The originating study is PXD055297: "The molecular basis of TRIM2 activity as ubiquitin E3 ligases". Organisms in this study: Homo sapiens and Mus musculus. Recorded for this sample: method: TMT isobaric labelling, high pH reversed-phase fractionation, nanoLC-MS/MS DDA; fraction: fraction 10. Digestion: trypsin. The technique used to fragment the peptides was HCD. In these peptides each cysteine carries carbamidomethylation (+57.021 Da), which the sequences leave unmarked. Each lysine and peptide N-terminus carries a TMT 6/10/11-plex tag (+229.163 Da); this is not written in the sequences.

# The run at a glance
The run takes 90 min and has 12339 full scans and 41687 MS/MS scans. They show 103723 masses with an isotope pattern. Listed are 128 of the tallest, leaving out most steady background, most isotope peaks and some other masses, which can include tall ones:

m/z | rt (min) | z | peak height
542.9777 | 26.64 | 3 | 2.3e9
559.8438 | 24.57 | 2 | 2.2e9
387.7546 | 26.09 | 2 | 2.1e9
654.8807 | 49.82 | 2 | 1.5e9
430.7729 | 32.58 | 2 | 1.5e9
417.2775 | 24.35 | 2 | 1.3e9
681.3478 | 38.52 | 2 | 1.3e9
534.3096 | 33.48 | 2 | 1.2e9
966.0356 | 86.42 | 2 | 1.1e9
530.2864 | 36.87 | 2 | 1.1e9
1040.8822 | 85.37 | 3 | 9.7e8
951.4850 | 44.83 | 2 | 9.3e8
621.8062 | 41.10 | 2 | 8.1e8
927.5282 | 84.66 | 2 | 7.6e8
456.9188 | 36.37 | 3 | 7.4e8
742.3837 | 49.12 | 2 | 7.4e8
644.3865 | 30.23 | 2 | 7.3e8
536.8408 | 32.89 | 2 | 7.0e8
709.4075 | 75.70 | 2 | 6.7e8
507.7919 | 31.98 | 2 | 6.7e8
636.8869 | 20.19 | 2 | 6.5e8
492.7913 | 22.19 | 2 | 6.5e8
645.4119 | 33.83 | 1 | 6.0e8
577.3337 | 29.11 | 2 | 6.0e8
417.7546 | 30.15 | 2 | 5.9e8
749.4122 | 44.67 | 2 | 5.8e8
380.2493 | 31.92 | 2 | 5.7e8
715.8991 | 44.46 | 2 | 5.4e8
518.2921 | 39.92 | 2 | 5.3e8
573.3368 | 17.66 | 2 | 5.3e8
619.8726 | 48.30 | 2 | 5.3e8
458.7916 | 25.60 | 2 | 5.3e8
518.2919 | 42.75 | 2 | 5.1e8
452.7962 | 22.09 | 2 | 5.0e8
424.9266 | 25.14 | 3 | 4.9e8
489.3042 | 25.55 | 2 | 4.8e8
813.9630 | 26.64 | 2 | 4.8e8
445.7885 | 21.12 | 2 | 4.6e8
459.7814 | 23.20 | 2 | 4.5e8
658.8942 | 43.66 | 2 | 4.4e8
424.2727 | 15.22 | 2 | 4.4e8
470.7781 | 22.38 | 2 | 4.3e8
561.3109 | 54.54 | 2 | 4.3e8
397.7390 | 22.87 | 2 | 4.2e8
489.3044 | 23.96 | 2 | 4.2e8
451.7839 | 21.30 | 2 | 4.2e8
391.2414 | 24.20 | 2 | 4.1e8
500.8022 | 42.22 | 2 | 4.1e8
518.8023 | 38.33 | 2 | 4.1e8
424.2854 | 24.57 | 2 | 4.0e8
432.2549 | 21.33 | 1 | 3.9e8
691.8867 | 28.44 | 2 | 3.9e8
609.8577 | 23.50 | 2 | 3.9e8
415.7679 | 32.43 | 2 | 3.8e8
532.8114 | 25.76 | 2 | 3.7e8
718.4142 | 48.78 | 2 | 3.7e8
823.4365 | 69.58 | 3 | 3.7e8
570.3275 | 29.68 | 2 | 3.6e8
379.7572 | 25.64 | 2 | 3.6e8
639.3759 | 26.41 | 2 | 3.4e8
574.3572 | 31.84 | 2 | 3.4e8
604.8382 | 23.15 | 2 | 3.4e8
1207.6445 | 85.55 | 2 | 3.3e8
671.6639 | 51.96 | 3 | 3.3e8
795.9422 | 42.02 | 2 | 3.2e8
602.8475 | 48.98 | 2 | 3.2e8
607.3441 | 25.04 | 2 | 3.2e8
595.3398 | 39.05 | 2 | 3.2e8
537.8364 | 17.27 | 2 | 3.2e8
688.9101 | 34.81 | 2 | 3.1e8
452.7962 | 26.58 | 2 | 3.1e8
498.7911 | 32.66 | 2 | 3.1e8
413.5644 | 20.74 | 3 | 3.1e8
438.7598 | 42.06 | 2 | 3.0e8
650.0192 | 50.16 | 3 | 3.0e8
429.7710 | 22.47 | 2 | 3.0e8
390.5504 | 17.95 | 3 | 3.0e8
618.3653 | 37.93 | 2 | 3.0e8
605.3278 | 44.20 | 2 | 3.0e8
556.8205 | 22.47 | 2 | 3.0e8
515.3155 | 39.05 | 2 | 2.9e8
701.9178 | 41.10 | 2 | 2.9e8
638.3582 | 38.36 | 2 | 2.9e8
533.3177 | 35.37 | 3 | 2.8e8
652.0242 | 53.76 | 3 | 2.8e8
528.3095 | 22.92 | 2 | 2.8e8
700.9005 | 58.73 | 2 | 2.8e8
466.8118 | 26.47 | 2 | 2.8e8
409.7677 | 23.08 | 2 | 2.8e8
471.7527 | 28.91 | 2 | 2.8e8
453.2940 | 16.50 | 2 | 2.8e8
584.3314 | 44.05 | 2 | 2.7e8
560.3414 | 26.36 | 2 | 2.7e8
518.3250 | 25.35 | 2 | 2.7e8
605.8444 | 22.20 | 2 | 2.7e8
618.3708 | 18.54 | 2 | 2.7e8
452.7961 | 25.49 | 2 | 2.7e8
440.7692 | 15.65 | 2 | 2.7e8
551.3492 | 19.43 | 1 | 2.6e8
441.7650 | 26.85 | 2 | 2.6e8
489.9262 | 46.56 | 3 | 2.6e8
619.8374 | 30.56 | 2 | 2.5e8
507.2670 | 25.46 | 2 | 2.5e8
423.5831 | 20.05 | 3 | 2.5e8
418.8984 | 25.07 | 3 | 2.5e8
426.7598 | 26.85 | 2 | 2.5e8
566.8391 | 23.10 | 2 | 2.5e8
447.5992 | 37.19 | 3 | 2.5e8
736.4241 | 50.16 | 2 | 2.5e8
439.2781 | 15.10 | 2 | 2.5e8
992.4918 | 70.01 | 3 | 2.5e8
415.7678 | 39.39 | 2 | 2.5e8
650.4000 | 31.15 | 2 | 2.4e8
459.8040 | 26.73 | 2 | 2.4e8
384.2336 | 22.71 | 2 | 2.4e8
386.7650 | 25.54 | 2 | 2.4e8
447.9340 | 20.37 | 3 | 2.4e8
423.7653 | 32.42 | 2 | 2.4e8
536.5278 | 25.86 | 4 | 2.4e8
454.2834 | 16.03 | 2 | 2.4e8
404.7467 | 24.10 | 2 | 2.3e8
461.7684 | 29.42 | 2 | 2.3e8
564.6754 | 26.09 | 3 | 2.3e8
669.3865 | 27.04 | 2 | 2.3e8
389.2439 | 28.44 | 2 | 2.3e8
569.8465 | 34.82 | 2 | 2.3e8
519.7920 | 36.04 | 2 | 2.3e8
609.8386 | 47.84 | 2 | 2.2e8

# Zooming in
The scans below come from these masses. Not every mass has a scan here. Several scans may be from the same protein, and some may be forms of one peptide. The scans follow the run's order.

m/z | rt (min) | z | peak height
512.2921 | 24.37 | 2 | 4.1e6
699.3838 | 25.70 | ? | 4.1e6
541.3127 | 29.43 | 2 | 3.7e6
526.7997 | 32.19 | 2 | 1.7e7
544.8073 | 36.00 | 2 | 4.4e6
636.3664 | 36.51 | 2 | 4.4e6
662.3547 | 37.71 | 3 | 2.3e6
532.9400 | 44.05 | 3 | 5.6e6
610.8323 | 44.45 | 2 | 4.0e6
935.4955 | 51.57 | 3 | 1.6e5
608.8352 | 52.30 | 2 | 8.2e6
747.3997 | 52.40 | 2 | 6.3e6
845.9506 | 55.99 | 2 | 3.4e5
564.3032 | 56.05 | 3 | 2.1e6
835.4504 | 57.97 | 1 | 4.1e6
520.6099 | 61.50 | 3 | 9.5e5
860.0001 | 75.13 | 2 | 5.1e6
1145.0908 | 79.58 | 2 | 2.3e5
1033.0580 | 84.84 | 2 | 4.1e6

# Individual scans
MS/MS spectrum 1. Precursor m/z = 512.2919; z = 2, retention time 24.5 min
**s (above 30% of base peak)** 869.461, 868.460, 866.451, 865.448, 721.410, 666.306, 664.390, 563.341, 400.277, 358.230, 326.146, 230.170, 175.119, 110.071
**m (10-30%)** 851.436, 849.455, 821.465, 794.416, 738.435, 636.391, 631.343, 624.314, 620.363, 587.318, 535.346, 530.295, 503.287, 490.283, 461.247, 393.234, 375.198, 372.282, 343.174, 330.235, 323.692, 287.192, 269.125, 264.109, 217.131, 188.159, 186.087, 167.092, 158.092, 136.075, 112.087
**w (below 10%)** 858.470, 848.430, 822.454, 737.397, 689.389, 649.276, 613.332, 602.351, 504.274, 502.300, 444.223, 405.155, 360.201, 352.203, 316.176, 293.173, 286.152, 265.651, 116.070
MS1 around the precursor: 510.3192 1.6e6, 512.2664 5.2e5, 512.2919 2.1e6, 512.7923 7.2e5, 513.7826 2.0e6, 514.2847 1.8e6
What each peak is: 112.09 [immonium R-17] | 136.08 [immonium Y] | 158.09 [y_1-17] | 175.12 [y_1] | 230.17 [whole tag] | 286.15 [y_2-17] | 287.19 [b_1] | 343.17 [y_3-17] | 360.20 [y_3] | 372.28 [a_2] | 400.28 [b_2] | 444.22 [y_4-17] | 461.25 [y_4] | 503.29 [p-18^2] | 535.35 [a_3] | 563.34 [b_3] | 624.31 [y_5] | 636.39 [a_4] | 664.39 [b_4] | 721.41 [b_5] | 737.40 [y_6]
Peptide matches:
1) GLYTGQR, 99%
From: FAT atypical cadherin 1 (Fat1, A0A1L1SQU7)

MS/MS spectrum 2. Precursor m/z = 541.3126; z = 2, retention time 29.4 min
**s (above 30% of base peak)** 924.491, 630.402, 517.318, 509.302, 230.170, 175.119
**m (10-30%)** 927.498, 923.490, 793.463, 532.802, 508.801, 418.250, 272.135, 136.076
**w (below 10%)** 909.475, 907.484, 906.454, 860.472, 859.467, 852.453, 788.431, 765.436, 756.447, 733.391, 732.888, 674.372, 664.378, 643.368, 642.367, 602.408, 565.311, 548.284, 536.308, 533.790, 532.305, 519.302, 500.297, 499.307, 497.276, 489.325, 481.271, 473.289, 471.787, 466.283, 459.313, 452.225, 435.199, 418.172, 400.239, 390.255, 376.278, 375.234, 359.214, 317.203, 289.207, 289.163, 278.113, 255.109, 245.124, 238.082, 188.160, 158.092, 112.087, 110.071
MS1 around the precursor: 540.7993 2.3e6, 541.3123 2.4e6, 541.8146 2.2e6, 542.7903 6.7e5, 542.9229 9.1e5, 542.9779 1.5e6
What each peak is: 112.09 [immonium R-17] | 136.08 [immonium Y] | 158.09 [y_1-17] | 175.12 [y_1] | 230.17 [whole tag] | 272.14 [y_2-17] | 278.11 [int. YN] | 289.16 [y_2] | 289.21 [a_1] | 317.20 [b_1] | 390.26 [a_2] | 400.24 [b_2-18] | 418.25 [b_2] | 435.20 [y_3-17] | 452.23 [y_3] | 489.33 [a_3] | 499.31 [b_3-18] | 517.32 [b_3] | 532.31 [p-18^2] | 532.80 [p-17^2] | 548.28 [y_4-17] | 565.31 [y_4] | 602.41 [a_4] | 630.40 [b_4] | 664.38 [y_5] | 793.46 [b_5]
Peptide matches:
1) STVLYNR, 99%
From: NudC domain-containing protein 1 (Nudcd1, Q6PIP5)

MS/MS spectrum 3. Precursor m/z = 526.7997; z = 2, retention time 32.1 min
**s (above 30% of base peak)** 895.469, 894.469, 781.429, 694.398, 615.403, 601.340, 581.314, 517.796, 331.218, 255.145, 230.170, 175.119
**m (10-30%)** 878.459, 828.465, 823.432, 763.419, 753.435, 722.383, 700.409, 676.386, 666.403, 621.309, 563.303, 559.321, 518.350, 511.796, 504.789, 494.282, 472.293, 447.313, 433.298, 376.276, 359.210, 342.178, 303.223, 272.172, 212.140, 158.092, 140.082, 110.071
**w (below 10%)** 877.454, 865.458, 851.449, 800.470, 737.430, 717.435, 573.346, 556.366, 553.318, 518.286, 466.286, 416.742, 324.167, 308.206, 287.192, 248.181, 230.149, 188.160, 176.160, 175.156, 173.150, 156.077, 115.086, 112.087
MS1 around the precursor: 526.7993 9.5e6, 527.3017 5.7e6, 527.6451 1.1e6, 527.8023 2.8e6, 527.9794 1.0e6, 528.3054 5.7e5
What each peak is: 112.09 [immonium R-17] | 158.09 [y_1-17] | 175.12 [y_1] | 230.17 [whole tag] | 255.15 [y_2-17] | 272.17 [y_2] | 303.22 [a_1] | 331.22 [b_1] | 342.18 [y_3-17] | 466.29 [a_2] | 472.29 [y_4] | 494.28 [b_2] | 517.80 [p-18^2] | 518.29 [p-17^2] | 553.32 [a_3] | 559.32 [y_5] | 563.30 [b_3-18] | 581.31 [b_3] | 666.40 [a_4] | 676.39 [b_4-18] | 694.40 [b_4] | 722.38 [y_6] | 753.44 [a_5] | 763.42 [b_5-18] | 781.43 [b_5]
Peptide matches:
1) TYSLSPR, 98%
From: LIM domain-binding protein 1 (Ldb1, P70662)

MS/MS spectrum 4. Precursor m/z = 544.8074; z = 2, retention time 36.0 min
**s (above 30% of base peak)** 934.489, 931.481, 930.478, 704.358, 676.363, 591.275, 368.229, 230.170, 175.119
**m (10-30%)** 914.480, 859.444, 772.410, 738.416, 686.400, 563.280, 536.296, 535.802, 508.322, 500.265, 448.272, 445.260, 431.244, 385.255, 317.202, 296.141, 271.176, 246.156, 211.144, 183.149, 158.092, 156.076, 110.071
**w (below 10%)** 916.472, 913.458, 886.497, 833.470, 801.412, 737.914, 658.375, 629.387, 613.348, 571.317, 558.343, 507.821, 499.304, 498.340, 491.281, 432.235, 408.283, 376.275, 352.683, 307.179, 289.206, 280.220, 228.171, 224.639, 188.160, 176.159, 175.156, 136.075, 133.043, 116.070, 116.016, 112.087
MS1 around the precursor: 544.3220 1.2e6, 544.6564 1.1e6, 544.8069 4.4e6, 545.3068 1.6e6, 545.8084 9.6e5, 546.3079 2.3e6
What each peak is: 112.09 [immonium R-17] | 133.04 [immonium C(cam)] | 158.09 [y_1-17] | 175.12 [y_1] | 183.15 [int. LP-28] | 211.14 [int. LP] | 230.17 [whole tag] | 271.18 [y_2-17] | 289.21 [a_1] | 317.20 [b_1] | 368.23 [y_3-17] | 385.26 [y_3] | 431.24 [b_2] | 498.34 [y_4] | 535.80 [p-18^2] | 536.30 [p-17^2] | 563.28 [a_3] | 591.28 [b_3] | 658.38 [y_5] | 676.36 [a_4] | 704.36 [b_4] | 772.41 [y_6] | 801.41 [b_5]
Peptide matches:
1) SNCLPLR, 99%
From: Plexin-A1 (Plxna1, P70206) (or a close relative)

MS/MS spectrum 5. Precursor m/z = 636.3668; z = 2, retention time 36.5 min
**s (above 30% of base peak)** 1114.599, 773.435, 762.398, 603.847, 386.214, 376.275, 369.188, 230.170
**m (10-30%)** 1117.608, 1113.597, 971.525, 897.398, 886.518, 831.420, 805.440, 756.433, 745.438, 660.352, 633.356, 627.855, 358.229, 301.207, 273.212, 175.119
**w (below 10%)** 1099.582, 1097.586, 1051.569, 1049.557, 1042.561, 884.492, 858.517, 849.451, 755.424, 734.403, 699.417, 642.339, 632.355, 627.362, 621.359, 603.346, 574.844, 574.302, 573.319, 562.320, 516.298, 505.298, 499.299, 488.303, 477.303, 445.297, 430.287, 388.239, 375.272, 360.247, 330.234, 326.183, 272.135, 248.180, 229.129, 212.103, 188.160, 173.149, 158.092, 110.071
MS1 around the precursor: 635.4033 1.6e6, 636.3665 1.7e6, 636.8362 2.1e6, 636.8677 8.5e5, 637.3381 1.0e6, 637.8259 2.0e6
What each peak is: 158.09 [y_1-17] | 175.12 [y_1] | 212.10 [int. PGG] | 230.17 [whole tag] | 272.14 [y_3-17] | 273.21 [a_1] | 301.21 [b_1] | 360.25 [a_2] | 369.19 [y_4-17] | 386.21 [y_4] | 388.24 [b_2] | 488.30 [a_3] | 499.30 [y_5] | 516.30 [b_3] | 573.32 [b_4] | 627.36 [p-18^2] | 627.86 [p-17^2] | 632.36 [a_5] | 642.34 [b_5-18] | 660.35 [b_5] | 699.42 [y_7] | 745.44 [a_6] | 755.42 [b_6-18] | 756.43 [y_8] | 773.44 [b_6] | 884.49 [y_9] | 886.52 [b_7] | 971.53 [y_10]
Peptide matches:
1) ASQGSLLPGGR, 99%
From: Peroxisome biogenesis factor 10 (Pex10, B1AUE5)

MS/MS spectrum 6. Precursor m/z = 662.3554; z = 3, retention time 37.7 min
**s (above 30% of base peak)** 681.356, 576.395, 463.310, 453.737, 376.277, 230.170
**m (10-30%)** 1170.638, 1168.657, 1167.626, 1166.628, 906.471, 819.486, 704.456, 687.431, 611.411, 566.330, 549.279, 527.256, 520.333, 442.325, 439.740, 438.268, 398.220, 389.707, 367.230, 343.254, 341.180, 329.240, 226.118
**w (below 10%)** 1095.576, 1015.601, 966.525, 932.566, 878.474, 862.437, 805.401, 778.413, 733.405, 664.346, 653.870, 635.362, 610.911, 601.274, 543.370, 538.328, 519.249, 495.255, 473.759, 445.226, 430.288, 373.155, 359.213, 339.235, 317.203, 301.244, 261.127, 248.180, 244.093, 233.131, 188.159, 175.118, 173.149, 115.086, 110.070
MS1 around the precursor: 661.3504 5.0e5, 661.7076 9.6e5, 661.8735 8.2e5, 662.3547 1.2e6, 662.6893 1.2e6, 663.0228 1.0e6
What each peak is: 110.07 [immonium H] | 226.12 [int. PQ] | 230.17 [whole tag] | 233.13 [int. M(ox)L-28] | 244.09 [int. QD] | 261.13 [int. M(ox)L] | 339.24 [a_1] | 341.18 [b_4^2] | 367.23 [b_1] | 373.16 [int. PQM(ox)] | 376.28 [y_1] | 389.71 [b_5^2] | 438.27 [b_2] | 445.23 [b_6-17^2] | 453.74 [b_6^2] | 463.31 [y_2] | 527.26 [b_7^2] | 538.33 [a_3] | 566.33 [b_3] | 576.40 [y_3] | 681.36 [b_4] | 687.43 [y_4-17] | 704.46 [y_4] | 778.41 [b_5] | 805.40 [b_12^2] | 819.49 [y_5] | 878.47 [a_6] | 906.47 [b_6] | 932.57 [y_6] | 1015.60 [y_7-64]
Peptide matches:
1) HAQDPQM(ox)LDQLSK, 99%
From: LIM domain-binding protein 1 (Ldb1, P70662)

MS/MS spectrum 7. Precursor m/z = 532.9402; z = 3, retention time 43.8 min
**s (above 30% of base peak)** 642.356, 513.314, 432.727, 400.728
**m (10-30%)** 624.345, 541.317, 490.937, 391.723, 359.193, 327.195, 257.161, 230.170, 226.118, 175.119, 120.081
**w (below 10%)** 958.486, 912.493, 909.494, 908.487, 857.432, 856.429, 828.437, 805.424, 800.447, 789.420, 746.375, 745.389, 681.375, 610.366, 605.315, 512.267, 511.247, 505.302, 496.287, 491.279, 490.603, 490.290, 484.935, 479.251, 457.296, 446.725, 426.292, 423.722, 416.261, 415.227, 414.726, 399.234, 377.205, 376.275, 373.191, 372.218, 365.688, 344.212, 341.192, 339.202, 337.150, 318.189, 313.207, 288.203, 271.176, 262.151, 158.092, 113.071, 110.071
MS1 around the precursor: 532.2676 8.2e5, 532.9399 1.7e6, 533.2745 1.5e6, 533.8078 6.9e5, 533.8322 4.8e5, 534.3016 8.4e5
What each peak is: no ion series assigned
Peptide matches: no confident match

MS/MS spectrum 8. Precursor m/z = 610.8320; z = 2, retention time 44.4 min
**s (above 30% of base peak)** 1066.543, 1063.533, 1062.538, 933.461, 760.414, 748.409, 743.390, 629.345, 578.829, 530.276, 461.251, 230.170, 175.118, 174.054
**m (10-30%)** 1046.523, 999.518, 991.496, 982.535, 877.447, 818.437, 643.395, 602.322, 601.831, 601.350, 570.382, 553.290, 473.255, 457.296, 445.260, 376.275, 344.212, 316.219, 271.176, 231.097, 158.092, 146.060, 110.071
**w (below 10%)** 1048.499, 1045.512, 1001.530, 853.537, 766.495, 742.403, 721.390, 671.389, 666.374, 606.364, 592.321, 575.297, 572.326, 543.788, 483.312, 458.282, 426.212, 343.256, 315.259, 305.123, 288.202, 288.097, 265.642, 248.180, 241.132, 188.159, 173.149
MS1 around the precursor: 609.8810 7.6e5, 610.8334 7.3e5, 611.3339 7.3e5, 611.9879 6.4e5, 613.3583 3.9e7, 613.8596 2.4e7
What each peak is: 158.09 [y_1-17] | 175.12 [y_1] | 230.17 [whole tag] | 271.18 [y_2-17] | 288.20 [y_2] | 316.22 [a_1] | 344.21 [b_1] | 445.26 [a_2] | 461.25 [y_3-17] | 473.26 [b_2] | 530.28 [b_3] | 575.30 [y_4-17] | 592.32 [y_4] | 601.35 [a_4] | 601.83 [p-18^2] | 602.32 [p-17^2] | 629.35 [b_4] | 743.39 [b_5] | 748.41 [y_6] | 877.45 [y_7] | 933.46 [b_6]
Peptide matches:
1) NEGVNW(kyn)LR, 90%
From: Charged multivesicular body protein 1a (Chmp1a, Q921W0)

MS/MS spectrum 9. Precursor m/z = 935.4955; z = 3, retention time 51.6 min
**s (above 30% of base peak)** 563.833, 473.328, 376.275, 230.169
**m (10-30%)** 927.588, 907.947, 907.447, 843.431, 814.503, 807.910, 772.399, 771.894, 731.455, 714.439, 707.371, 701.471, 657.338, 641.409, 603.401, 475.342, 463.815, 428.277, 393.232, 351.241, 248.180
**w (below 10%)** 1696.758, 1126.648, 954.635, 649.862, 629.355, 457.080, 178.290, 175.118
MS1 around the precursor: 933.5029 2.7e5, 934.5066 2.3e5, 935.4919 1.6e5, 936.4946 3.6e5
What each peak is: 230.17 [whole tag] | 351.24 [b_2^2] | 376.28 [y_1] | 428.28 [b_4^2] | 475.34 [y_2] | 563.83 [b_7^2] | 603.40 [y_3] | 649.86 [b_9^2] | 701.47 [b_2] | 707.37 [b_10^2] | 714.44 [y_4-17] | 731.46 [y_4] | 771.89 [b_11^2] | 772.40 [b_11^2 M+1] | 907.45 [b_14^2] | 907.95 [b_14^2 M+1] | 1126.65 [b_7]
Peptide matches:
1) KNPGVGN(deam)GDDEAAELM(ox)QQVK, 98%
From: Microtubule-associated protein RP/EB family member 1 (Mapre1, Q61166)

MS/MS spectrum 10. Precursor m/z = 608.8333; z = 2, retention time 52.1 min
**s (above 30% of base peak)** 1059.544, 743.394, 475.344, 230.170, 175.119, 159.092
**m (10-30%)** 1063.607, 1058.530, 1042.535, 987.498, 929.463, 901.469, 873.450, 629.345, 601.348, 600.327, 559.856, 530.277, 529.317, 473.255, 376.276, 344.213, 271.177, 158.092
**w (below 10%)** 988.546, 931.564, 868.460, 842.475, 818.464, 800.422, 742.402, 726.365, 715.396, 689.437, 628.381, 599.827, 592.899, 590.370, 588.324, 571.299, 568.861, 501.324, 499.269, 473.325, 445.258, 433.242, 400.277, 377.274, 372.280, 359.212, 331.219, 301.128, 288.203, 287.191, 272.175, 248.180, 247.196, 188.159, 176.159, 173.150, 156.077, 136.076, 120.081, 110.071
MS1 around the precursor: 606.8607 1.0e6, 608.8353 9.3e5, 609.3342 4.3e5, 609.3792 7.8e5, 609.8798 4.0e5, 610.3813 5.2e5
Compared with scan 8, this peptide measures about 4.00 Da lighter. The peaks in common include that scan's b_1, b_2, b_3, b_4, b_5, y_1 and y_2. Moved by the same mass: scan 8's b_6 to 929.46, y_4 to 588.32, y_7 to 873.45.
What each peak is: 158.09 [y_1-17] | 159.09 [immonium W] | 175.12 [y_1] | 230.17 [whole tag] | 271.18 [y_2-17] | 288.20 [y_2] | 301.13 [int. NW] | 344.21 [b_1] | 445.26 [a_2] | 473.26 [b_2] | 530.28 [b_3] | 571.30 [y_4-17] | 588.32 [y_4] | 599.83 [p-18^2] | 600.33 [p-17^2] | 601.35 [a_4] | 629.35 [b_4] | 715.40 [a_5] | 726.37 [b_5-17] | 743.39 [b_5] | 873.45 [y_7] | 901.47 [a_6] | 929.46 [b_6]
Peptide matches:
1) NEGVNWLR, 99%
From: Charged multivesicular body protein 1a (Chmp1a, Q921W0)

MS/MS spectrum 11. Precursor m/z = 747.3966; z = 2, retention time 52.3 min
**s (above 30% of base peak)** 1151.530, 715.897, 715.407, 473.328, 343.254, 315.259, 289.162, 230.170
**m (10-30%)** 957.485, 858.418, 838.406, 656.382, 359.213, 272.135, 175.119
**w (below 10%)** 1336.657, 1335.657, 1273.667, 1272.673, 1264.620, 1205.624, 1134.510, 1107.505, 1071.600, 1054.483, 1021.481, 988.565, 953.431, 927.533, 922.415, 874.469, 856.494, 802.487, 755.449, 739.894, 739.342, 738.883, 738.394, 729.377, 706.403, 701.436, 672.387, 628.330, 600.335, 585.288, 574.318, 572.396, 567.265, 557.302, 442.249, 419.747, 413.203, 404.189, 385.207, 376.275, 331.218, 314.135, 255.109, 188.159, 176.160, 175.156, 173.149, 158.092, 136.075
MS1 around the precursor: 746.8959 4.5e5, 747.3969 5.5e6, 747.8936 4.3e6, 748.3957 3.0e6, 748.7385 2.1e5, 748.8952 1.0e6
What each peak is: 136.08 [immonium Y] | 158.09 [y_1-17] | 175.12 [y_1] | 230.17 [whole tag] | 272.14 [y_2-17] | 289.16 [y_2] | 314.14 [int. PTD] | 315.26 [a_1] | 343.25 [b_1] | 404.19 [y_3] | 413.20 [int. PTDV] | 567.27 [y_10-18^2] | 585.29 [int. PTDVTA] | 656.38 [b_4] | 738.39 [p-18^2] | 738.88 [p-17^2] | 739.34 [y_6] | 755.45 [b_5] | 838.41 [y_7] | 856.49 [b_6] | 927.53 [b_7] | 953.43 [y_8] | 1054.48 [y_9] | 1134.51 [y_10-17] | 1151.53 [y_10] | 1205.62 [b_9]
Peptide matches:
1) LPTDVTAYDNR, 90%
From: NudC domain-containing protein 1 (Nudcd1, Q6PIP5)
Likely also present: EM(ox)WTEVPK (2+), giving 376.28 [y_1] | 473.33 [y_2] | 572.40 [y_3] | 701.44 [y_4] | 802.49 [y_5] | 922.42 [b_5] | 988.57 [y_6] | 1021.48 [b_6]

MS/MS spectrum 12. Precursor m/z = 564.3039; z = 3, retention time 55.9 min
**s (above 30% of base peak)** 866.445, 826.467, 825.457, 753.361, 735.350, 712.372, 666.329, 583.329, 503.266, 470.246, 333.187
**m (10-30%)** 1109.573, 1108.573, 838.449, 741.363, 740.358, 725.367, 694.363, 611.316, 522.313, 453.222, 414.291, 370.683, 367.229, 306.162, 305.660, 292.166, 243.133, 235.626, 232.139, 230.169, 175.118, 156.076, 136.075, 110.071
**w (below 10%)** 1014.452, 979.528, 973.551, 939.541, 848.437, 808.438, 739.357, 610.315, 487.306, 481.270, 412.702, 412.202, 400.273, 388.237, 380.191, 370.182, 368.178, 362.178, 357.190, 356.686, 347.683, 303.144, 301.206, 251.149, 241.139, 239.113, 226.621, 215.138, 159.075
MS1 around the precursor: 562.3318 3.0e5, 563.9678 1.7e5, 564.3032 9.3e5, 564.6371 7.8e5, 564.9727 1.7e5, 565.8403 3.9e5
What each peak is: 110.07 [immonium H] | 136.08 [immonium Y] | 159.08 [int. TG] | 175.12 [y_1] | 215.14 [int. LE-28] | 226.62 [y_4-18^2] | 230.17 [whole tag] | 232.14 [y_2] | 235.63 [y_4^2] | 239.11 [int. HT] | 243.13 [int. LE] | 251.15 [int. IH] | 292.17 [y_5^2] | 333.19 [y_3] | 347.68 [y_6-18^2] | 356.69 [y_6^2] | 380.19 [int. EIH] | 388.24 [b_2] | 453.22 [y_4-17] | 470.25 [y_4] | 503.27 [b_3] | 583.33 [y_5] | 666.33 [b_4] | 694.36 [y_6-18] | 712.37 [y_6] | 725.37 [a_5] | 735.35 [b_5-18] | 753.36 [b_5] | 808.44 [y_7-17] | 825.46 [y_7] | 838.45 [a_6] | 848.44 [b_6-18] | 866.45 [b_6] | 979.53 [b_7] | 1108.57 [b_8] | 1109.57 [b_8 M+1]
Peptide matches:
1) GTDYSILEIHTGR, 99%
From: FAT atypical cadherin 1 (Fat1, A0A1L1SQU7)

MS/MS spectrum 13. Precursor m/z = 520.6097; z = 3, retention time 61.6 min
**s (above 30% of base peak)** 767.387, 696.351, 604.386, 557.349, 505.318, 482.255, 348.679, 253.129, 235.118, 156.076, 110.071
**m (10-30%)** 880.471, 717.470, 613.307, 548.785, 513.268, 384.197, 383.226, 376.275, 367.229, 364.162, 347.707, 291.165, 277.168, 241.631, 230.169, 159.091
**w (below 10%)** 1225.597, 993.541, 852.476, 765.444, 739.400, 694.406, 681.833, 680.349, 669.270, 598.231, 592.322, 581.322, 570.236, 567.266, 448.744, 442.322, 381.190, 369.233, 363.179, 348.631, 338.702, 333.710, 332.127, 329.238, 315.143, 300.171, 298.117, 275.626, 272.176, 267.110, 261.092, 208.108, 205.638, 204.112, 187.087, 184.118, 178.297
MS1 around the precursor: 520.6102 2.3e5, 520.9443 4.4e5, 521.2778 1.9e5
What each peak is: 110.07 [immonium H] | 156.08 [y_1] | 159.09 [immonium W] | 184.12 [b_1^2] | 230.17 [whole tag] | 235.12 [y_2-18] | 241.63 [b_2^2] | 253.13 [y_2] | 272.18 [int. LW-28] | 275.63 [y_4-17^2] | 291.17 [b_3^2] | 300.17 [int. LW] | 315.14 [int. WQ] | 348.68 [b_4^2] | 363.18 [y_3-18] | 364.16 [y_3-17] | 367.23 [b_1] | 381.19 [y_3] | 384.20 [b_5^2] | 482.26 [b_2] | 567.27 [y_4] | 581.32 [b_3] | 680.35 [y_5] | 696.35 [b_4] | 767.39 [b_5] | 852.48 [a_6] | 880.47 [b_6]
Peptide matches:
1) HDVDALLWQPH, 99%
From: NudC domain-containing protein 1 (Nudcd1, Q6PIP5)

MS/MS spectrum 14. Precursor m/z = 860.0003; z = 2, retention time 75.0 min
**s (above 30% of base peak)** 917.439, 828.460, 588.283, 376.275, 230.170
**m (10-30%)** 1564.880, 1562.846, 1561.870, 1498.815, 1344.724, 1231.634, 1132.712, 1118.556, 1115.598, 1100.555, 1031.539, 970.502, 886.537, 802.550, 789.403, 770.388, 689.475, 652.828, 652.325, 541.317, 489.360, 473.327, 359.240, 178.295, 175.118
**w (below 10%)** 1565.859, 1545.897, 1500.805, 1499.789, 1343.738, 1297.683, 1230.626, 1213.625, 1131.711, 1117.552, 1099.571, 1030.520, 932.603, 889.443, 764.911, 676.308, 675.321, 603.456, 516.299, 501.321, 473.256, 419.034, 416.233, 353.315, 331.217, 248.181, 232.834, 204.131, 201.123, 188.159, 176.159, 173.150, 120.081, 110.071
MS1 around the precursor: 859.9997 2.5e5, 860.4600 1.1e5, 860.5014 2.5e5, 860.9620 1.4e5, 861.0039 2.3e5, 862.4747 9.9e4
What each peak is: 230.17 [whole tag] | 331.22 [a_1] | 376.28 [y_1] | 473.26 [b_2] | 489.36 [y_2] | 588.28 [b_3] | 675.32 [b_4] | 689.48 [y_4] | 770.39 [b_5-18] | 802.55 [y_5] | 889.44 [a_6] | 917.44 [b_6] | 1030.52 [b_7] | 1117.55 [b_8] | 1131.71 [y_8] | 1132.71 [y_8 M+1] | 1213.63 [b_9-17] | 1230.63 [b_9] | 1231.63 [b_9 M+1] | 1343.74 [b_10]
Peptide matches:
1) ENDSLEISLIK, 99%
From: NudC domain-containing protein 1 (Nudcd1, Q6PIP5)

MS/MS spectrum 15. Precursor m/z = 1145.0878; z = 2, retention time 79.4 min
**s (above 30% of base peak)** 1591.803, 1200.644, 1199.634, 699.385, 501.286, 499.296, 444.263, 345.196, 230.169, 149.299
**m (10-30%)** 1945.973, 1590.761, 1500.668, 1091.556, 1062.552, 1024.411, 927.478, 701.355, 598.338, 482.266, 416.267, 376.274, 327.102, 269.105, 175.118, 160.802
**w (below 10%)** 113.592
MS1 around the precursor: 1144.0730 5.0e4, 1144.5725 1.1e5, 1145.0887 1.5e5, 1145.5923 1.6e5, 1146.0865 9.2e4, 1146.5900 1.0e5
What each peak is: 175.12 [y_1] | 230.17 [whole tag] | 345.20 [b_1] | 416.27 [a_2] | 444.26 [b_2] | 482.27 [y_5-17] | 499.30 [y_5] | 501.29 [b_3] | 598.34 [b_4] | 699.39 [b_5] | 927.48 [b_7] | 1199.63 [y_11] | 1200.64 [y_11 M+1]
Peptide matches:
1) DVGPTPMYPPTYLEPGIGR, 99%
From: LIM domain-binding protein 1 (Ldb1, P70662)

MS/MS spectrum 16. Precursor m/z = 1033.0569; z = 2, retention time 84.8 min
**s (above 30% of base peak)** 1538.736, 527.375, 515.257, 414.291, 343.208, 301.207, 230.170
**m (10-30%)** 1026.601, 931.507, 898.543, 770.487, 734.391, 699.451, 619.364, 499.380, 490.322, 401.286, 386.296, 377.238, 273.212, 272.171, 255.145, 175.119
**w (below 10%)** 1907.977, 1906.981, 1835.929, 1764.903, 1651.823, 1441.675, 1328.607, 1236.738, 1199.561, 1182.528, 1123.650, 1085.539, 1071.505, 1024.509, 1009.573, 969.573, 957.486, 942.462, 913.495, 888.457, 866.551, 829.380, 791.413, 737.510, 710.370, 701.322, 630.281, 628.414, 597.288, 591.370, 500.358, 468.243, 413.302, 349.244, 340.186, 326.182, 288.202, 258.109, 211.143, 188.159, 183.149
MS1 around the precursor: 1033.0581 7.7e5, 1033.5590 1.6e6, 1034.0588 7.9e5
What each peak is: 175.12 [y_1] | 183.15 [int. LP-28] | 211.14 [int. LP] | 230.17 [whole tag] | 255.15 [y_2-17] | 258.11 [int. EQ] | 272.17 [y_2] | 273.21 [a_1] | 301.21 [b_1] | 326.18 [y_3-17] | 340.19 [int. PLE] | 343.21 [y_3] | 386.30 [a_2] | 414.29 [b_2] | 468.24 [int. PLEQ] | 499.38 [a_3] | 515.26 [y_5] | 527.38 [b_3] | 597.29 [int. PLEQE] | 630.28 [y_6] | 701.32 [y_7] | 710.37 [int. PLEQEL] | 737.51 [b_5] | 829.38 [y_8] | 866.55 [b_6] | 942.46 [y_9] | 1071.51 [y_10] | 1123.65 [b_8] | 1182.53 [y_11-17] | 1199.56 [y_11] | 1236.74 [b_9] | 1328.61 [y_12] | 1538.74 [y_14] | 1651.82 [y_15] | 1764.90 [y_16]
Peptide matches:
1) ALLPLEQELQADGDAPR, 99%
From: Peroxisome biogenesis factor 10 (Pex10, B1AUE5)

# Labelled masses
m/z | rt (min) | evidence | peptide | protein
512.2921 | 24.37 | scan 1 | GLYTGQR | Fat1
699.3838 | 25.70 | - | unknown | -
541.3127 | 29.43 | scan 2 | STVLYNR | Nudcd1
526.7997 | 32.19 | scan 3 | TYSLSPR | Ldb1
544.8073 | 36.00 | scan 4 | SNCLPLR | Plxna1 (or a close relative)
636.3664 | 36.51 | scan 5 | ASQGSLLPGGR | Pex10
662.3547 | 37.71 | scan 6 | HAQDPQM(ox)LDQLSK | Ldb1
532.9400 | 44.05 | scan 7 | unknown | -
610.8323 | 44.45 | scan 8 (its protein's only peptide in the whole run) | NEGVNW(kyn)LR | Chmp1a (rests on one peptide)
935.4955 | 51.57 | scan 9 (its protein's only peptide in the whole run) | KNPGVGN(deam)GDDEAAELM(ox)QQVK | Mapre1 (rests on one peptide)
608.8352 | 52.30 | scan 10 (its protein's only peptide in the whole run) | NEGVNWLR | Chmp1a (rests on one peptide)
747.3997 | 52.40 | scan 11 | LPTDVTAYDNR | Nudcd1
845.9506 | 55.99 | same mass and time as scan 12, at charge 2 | GTDYSILEIHTGR | Fat1
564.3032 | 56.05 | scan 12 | GTDYSILEIHTGR | Fat1
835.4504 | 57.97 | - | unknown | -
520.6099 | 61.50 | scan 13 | HDVDALLWQPH | Nudcd1
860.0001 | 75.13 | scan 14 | ENDSLEISLIK | Nudcd1
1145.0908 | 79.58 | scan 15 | DVGPTPMYPPTYLEPGIGR | Ldb1
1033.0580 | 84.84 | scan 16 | ALLPLEQELQADGDAPR | Pex10

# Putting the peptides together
- Scans 1 and 12: 2 peptides of FAT atypical cadherin 1 (Fat1, A0A1L1SQU7). These scans cover residues 3898-3910 and 4105-4111 of its 4645 residues.
- Scans 2, 11, 13 and 14: 4 peptides of NudC domain-containing protein 1 (Nudcd1, Q6PIP5). These scans cover residues 103-113, 339-349, 458-468 and 526-532 of its 582 residues.
- Scans 3, 6 and 15: 3 peptides of LIM domain-binding protein 1 (Ldb1, P70662). These scans cover residues 41-59, 216-228 and 261-267 of its 411 residues.
- Scans 5 and 16: 2 peptides of Peroxisome biogenesis factor 10 (Pex10, B1AUE5). These scans cover residues 107-134 of its 324 residues.